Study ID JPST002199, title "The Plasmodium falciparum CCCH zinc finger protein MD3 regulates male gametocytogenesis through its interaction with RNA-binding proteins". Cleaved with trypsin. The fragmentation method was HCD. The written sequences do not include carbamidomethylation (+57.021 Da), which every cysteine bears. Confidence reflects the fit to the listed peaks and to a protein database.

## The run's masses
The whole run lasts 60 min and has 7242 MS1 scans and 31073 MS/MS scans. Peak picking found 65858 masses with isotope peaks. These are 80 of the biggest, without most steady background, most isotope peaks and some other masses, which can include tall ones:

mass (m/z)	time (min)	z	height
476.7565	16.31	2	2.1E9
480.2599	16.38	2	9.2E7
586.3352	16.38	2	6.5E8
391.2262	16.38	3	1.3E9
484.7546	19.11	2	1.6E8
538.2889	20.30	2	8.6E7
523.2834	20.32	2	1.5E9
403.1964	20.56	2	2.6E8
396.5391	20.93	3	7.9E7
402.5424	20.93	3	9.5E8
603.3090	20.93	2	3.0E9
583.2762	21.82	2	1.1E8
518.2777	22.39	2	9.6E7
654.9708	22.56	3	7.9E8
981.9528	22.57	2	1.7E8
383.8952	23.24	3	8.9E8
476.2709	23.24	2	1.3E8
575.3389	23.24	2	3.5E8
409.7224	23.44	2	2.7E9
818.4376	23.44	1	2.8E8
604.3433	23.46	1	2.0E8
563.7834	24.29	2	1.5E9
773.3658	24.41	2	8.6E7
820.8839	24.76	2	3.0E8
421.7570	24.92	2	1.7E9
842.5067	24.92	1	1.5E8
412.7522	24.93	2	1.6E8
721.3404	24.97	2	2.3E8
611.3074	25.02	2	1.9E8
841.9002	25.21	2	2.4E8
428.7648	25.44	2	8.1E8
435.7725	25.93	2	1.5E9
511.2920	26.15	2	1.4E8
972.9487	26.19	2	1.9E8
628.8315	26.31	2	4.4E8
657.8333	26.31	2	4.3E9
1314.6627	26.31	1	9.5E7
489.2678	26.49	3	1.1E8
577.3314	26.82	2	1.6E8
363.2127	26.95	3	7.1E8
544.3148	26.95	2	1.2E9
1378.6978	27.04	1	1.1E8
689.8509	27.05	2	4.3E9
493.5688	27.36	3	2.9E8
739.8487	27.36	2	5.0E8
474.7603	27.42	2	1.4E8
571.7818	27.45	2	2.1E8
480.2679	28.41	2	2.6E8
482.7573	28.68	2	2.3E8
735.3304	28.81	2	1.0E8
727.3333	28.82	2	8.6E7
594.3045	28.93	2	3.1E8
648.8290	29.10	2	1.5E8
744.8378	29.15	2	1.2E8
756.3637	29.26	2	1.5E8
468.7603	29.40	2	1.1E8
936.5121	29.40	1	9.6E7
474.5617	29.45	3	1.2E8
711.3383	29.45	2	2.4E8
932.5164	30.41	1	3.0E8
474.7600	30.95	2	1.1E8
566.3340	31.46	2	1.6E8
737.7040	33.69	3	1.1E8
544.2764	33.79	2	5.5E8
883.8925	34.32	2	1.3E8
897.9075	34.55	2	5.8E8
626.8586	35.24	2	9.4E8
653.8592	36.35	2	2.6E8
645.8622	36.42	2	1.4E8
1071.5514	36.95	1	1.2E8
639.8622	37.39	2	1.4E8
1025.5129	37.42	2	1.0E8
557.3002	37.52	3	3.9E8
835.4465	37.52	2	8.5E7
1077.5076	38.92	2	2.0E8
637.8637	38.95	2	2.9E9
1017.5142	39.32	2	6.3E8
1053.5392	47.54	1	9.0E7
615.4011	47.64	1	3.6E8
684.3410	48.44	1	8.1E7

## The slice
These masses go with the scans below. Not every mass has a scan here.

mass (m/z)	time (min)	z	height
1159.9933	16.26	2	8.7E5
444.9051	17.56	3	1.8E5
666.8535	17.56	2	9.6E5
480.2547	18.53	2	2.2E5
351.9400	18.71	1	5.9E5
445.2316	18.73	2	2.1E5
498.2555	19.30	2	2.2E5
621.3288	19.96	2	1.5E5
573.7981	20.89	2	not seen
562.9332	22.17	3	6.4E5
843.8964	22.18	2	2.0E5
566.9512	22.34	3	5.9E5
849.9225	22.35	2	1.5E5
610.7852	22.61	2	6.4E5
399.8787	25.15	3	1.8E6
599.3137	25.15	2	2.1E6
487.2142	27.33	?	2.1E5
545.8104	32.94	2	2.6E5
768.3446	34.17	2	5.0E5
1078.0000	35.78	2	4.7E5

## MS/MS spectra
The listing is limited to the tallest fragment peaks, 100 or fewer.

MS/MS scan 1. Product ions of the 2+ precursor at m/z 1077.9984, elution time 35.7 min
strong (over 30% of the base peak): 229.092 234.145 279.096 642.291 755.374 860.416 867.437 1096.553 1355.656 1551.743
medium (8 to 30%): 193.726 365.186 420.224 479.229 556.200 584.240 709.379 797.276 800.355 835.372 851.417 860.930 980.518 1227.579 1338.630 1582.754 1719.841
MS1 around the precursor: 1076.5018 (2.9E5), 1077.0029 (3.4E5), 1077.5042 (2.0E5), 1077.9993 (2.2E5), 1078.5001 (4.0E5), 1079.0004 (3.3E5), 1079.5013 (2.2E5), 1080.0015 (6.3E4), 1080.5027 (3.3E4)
Likeliest peptide: NNTNENIQMNNLIYNMSK 99%
Ion assignments: 642.291 [y5], 755.374 [y6], 1355.656 [y11], 229.092 [b2], 1096.553 [y9], 234.145 [y2], 1227.579 [y10], 1582.754 [y13], 365.186 [y3], 479.229 [y4], 1338.630 [y11-NH3], 556.200 [b5-NH3], 800.355 [b7], 851.417 [y7-NH3]

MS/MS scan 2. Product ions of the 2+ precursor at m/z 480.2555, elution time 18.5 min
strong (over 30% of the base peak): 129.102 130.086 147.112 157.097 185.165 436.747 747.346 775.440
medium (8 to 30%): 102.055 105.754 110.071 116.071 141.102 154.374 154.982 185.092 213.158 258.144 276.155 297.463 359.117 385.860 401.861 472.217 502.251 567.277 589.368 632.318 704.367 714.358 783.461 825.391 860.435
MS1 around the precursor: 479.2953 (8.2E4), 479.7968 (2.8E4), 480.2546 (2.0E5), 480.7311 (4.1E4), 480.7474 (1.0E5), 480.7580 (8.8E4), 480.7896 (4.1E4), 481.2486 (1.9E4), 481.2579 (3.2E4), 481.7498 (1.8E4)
Likeliest peptide: VIDNEIEK 95%
Ion assignments: 129.102 [y1-H2O], 185.165 [a2], 747.346 [y6], 147.112 [y1], 130.086 [y1-NH3], 632.318 [y5], 258.144 [y2-H2O], 359.117 [internal DNE], 276.155 [y2], 102.055 [immonium E], 860.435 [y7], 213.158 [b2]

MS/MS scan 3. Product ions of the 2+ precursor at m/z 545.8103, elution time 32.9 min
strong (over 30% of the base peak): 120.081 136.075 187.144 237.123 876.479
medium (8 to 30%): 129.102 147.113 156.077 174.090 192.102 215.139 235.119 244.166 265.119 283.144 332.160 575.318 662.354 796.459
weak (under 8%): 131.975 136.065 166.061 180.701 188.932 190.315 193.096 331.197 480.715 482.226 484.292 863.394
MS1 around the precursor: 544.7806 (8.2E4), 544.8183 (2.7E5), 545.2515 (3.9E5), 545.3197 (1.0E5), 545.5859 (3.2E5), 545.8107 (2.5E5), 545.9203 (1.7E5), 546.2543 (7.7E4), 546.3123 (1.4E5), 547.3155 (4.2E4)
Likeliest peptide: TITISPFSPK 99%
Ion assignments: 187.144 [a2], 120.081 [immonium F], 876.479 [y8], 575.318 [y5], 662.354 [y6], 244.166 [y2], 215.139 [b2], 129.102 [y1-H2O], 332.160 [internal SPF], 147.113 [y1], 331.197 [y3]

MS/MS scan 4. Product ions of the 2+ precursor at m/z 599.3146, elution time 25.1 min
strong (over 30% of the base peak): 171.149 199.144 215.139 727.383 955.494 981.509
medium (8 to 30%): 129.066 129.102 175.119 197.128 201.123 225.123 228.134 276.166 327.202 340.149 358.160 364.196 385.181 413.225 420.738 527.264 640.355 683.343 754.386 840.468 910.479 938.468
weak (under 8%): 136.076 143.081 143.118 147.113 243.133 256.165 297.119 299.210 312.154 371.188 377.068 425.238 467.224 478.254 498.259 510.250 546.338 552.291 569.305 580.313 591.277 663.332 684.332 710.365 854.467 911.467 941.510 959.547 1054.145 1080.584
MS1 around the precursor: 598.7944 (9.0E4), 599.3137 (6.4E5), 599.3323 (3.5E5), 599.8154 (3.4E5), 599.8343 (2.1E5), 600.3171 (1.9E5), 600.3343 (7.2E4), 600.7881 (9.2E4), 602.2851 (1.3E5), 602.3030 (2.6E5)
Likeliest peptide: EIDISLNHTR 99%
Ion assignments: 727.383 [y6], 215.139 [a2], 955.494 [y8], 340.149 [b3-H2O], 840.468 [y7], 225.123 [b2-H2O], 527.264 [y4], 640.355 [y5], 201.123 [internal IS], 175.119 [y1], 364.196 [y6++], 413.225 [y3], 276.166 [y2], 358.160 [b3], 228.134 [internal LN], 938.468 [y8-NH3], 420.738 [y7++], 710.365 [y6-NH3], 243.133 [b2], 478.254 [y8++]

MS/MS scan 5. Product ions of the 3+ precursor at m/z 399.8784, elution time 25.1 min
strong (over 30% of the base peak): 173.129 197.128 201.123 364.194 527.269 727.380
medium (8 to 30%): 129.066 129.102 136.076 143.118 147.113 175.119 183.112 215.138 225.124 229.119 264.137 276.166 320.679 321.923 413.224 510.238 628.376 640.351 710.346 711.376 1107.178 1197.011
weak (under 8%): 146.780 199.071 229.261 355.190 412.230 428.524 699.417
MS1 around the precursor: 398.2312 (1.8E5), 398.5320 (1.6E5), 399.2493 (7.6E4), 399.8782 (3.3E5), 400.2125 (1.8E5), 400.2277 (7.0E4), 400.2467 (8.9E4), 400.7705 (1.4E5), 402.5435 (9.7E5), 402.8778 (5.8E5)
The same neutral mass as scan 4, at another charge and at about the same time. Recurring here: scan 4's y1, y2, y3, y4, y5, y6 and y6++.
Likeliest peptide: EIDISLNHTR 99%
Ion assignments: 201.123 [internal IS], 727.380 [y6], 527.269 [y4], 173.129 [internal IS-CO], 364.194 [y6++], 215.138 [a2], 413.224 [y3], 640.351 [y5], 276.166 [y2], 175.119 [y1], 225.124 [b2-H2O], 320.679 [y5++], 264.137 [y4++], 510.238 [y4-NH3], 183.112 [internal IS-H2O], 229.119 [internal ID], 355.190 [y6-H2O++]

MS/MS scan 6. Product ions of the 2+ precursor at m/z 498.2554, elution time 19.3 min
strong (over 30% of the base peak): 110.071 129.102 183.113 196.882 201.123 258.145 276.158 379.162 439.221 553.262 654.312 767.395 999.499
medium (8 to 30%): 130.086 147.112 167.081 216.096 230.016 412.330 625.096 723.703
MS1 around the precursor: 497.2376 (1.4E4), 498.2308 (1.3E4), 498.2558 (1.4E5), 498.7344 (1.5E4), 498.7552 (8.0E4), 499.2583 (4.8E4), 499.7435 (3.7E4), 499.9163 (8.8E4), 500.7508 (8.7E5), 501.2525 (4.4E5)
Likeliest peptide: EVITNYEK 99%
Ion assignments: 201.123 [a2], 654.312 [y5], 129.102 [y1-H2O], 767.395 [y6], 553.262 [y4], 379.162 [internal TNY], 439.221 [y3], 276.158 [y2], 258.145 [y2-H2O], 147.112 [y1], 130.086 [y1-NH3], 216.096 [internal TN]

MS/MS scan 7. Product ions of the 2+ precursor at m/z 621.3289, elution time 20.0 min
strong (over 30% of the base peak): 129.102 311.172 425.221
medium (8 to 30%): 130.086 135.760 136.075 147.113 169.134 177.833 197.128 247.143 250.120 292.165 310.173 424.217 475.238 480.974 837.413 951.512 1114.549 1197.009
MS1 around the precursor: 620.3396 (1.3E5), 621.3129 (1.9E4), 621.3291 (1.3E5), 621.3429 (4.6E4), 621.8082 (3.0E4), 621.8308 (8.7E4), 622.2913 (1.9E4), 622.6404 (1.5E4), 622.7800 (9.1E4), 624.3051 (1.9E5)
Likeliest peptide: KYINNEGLYK 90%
Ion assignments: 129.102 [y1-H2O], 837.413 [y7], 136.075 [immonium Y], 147.113 [y1], 310.173 [y2], 130.086 [y1-NH3], 292.165 [b2]

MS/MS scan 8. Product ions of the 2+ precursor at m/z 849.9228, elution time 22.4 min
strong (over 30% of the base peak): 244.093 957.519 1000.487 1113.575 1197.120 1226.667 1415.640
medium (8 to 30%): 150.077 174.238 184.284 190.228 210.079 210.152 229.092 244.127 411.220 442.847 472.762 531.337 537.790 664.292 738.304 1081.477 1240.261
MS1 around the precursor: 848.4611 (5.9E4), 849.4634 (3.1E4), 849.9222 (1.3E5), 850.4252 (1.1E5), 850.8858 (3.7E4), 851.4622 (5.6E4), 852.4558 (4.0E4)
Likeliest peptide: NETQLLGEHTNVSTR 90%
Ion assignments: 1000.487 [y9], 1113.575 [y10], 244.093 [b2], 1226.667 [y11]

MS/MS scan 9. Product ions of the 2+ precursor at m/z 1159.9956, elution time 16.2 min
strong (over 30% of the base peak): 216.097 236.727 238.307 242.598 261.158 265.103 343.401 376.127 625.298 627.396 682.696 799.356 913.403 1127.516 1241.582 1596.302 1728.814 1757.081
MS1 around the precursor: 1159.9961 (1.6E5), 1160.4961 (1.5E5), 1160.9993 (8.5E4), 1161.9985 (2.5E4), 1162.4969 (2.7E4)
Likeliest peptide: TNCTNSNANTNTLNSSSNYNK 90%
Ion assignments: 216.097 [b2], 913.403 [y8], 799.356 [y7], 1728.814 [y16], 1241.582 [y11], 376.127 [b3], 261.158 [y2], 625.298 [y5], 1127.516 [y10]

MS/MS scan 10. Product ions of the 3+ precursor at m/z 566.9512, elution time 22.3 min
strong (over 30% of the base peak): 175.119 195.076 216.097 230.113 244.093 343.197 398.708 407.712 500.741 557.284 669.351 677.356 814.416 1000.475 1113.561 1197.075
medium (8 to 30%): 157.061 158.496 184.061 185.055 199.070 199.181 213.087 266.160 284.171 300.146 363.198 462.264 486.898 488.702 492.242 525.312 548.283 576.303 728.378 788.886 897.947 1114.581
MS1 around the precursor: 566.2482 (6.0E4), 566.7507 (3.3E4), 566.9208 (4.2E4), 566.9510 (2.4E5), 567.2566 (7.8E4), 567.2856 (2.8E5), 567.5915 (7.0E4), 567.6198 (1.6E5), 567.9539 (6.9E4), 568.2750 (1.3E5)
The same neutral mass as scan 8, at another charge and at about the same time. Recurring here: that scan's b2, y9 and y10.
Likeliest peptide: NETQLLGEHTNVSTR 99%
Ion assignments: 1000.475 [y9], 557.284 [y10++], 216.097 [a2], 677.356 [y6], 230.113 [internal TQ], 244.093 [b2], 814.416 [y7], 500.741 [y9++], 343.197 [internal TQL], 175.119 [y1], 1113.561 [y10], 407.712 [y7++], 669.351 [y12-NH3++], 398.708 [y7-H2O++], 576.303 [y5], 363.198 [y3], 728.378 [y13++], 462.264 [y4], 1114.581 [y10 M+1], 548.283 [y10-H2O++]

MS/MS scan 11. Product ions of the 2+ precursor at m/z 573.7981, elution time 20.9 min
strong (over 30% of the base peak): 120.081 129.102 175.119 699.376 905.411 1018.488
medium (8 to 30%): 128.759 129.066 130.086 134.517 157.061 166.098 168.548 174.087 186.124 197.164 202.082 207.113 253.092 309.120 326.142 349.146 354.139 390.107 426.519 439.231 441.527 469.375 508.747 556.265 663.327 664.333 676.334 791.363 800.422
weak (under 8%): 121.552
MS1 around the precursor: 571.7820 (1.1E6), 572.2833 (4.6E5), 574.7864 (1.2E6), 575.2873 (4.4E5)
Likeliest peptide: KINDCIIDR 99%
Ion assignments: 905.411 [y7], 175.119 [y1], 1018.488 [y8], 791.363 [y6], 676.334 [y5], 390.107 [internal NDC]

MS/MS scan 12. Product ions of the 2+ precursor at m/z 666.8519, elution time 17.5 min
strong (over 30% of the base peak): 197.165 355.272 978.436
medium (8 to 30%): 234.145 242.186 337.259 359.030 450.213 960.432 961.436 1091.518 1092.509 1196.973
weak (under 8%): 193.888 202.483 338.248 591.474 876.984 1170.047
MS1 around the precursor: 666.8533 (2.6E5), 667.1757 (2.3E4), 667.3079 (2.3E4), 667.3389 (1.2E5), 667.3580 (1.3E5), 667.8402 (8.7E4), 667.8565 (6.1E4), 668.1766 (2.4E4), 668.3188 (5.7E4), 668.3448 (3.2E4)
Likeliest peptide: KLIPNTSESESK 90%
Ion assignments: 978.436 [y9], 355.272 [b3], 337.259 [b3-H2O], 242.186 [b2], 234.145 [y2], 1091.518 [y10], 960.432 [y9-H2O], 338.248 [b3-NH3]

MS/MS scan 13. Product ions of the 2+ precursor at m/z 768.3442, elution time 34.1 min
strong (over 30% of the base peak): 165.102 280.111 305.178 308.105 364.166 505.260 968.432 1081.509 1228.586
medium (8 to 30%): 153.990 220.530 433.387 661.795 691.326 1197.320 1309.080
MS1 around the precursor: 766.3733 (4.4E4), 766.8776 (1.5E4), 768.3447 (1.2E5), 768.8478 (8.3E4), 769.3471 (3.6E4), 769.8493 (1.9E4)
Likeliest peptide: FCFINYADAESAK 99%
Ion assignments: 308.105 [b2], 968.432 [y9], 1228.586 [y11], 280.111 [a2], 305.178 [y3], 1081.509 [y10], 505.260 [y5], 691.326 [y7]

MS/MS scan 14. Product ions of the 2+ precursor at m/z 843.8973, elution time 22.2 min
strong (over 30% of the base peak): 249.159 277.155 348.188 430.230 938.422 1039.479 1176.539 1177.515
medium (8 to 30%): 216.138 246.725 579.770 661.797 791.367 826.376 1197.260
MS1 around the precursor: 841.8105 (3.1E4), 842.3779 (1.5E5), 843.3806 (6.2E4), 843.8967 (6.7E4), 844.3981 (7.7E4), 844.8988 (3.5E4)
Likeliest peptide: LYAYHTFNGSEQTR 90%
Ion assignments: 1039.479 [y9], 1176.539 [y10], 277.155 [b2], 249.159 [a2], 938.422 [y8], 348.188 [b3], 661.797 [y11-NH3++], 791.367 [y7], 579.770 [y10-H2O++]

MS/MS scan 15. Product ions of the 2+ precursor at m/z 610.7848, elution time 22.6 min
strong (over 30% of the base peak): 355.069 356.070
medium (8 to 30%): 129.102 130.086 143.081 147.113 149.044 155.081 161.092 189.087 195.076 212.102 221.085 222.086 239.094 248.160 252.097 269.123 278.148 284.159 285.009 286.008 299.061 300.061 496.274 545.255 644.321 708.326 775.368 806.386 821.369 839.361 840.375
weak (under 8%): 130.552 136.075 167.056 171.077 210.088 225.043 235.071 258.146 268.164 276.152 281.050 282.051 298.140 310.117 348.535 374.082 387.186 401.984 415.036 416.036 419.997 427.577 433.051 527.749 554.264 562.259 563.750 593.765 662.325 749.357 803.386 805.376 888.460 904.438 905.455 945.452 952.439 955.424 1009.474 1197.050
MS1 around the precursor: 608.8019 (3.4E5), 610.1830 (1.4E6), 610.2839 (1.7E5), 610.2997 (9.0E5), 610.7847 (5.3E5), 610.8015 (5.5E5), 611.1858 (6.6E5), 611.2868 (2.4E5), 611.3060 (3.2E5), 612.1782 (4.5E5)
Likeliest peptide: NPGIMVGM(ox)EEK 95%
Ion assignments: 212.102 [b2], 147.113 [y1], 839.361 [y7], 129.102 [y1-H2O], 708.326 [y6], 775.368 [y7-CH4SO], 130.086 [y1-NH3], 195.076 [b2-NH3], 644.321 [y6-CH4SO], 545.255 [y10-NH3++], 269.123 [b3], 821.369 [y7-H2O], 840.375 [y7 M+1], 252.097 [b3-NH3], 268.164 [internal PGI], 1009.474 [y9], 952.439 [y8], 945.452 [b9], 276.152 [y2], 387.186 [y3-H2O], 258.146 [y2-H2O]

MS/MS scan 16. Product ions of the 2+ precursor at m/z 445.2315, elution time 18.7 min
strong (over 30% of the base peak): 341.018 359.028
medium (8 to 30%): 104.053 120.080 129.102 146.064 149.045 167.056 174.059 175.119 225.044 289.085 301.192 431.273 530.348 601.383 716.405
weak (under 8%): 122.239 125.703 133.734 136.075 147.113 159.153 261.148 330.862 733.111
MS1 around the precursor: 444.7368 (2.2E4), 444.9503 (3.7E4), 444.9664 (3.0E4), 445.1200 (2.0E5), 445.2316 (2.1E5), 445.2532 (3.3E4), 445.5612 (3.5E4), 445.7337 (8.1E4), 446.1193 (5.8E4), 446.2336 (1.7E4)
Likeliest peptide: (ac)-MDAVQKR 99%
Ion assignments: 716.405 [y6], 146.064 [a1], 104.053 [immonium M], 174.059 [b1], 431.273 [y3], 175.119 [y1], 601.383 [y5], 301.192 [y5++], 289.085 [b2], 530.348 [y4]

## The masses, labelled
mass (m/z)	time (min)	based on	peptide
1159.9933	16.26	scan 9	TNCTNSNANTNTLNSSSNYNK
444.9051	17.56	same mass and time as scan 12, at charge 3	KLIPNTSESESK
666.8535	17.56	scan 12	KLIPNTSESESK
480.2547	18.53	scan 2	VIDNEIEK
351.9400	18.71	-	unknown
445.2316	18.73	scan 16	(ac)-MDAVQKR
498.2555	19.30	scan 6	EVITNYEK
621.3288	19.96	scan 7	KYINNEGLYK
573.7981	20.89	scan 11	KINDCIIDR
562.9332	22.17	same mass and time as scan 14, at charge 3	LYAYHTFNGSEQTR
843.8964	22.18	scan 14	LYAYHTFNGSEQTR
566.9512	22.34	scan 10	NETQLLGEHTNVSTR
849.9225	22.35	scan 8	NETQLLGEHTNVSTR
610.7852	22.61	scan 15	NPGIMVGM(ox)EEK
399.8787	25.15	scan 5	EIDISLNHTR
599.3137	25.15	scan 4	EIDISLNHTR
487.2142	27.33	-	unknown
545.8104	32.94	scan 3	TITISPFSPK
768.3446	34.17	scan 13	FCFINYADAESAK
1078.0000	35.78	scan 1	NNTNENIQMNNLIYNMSK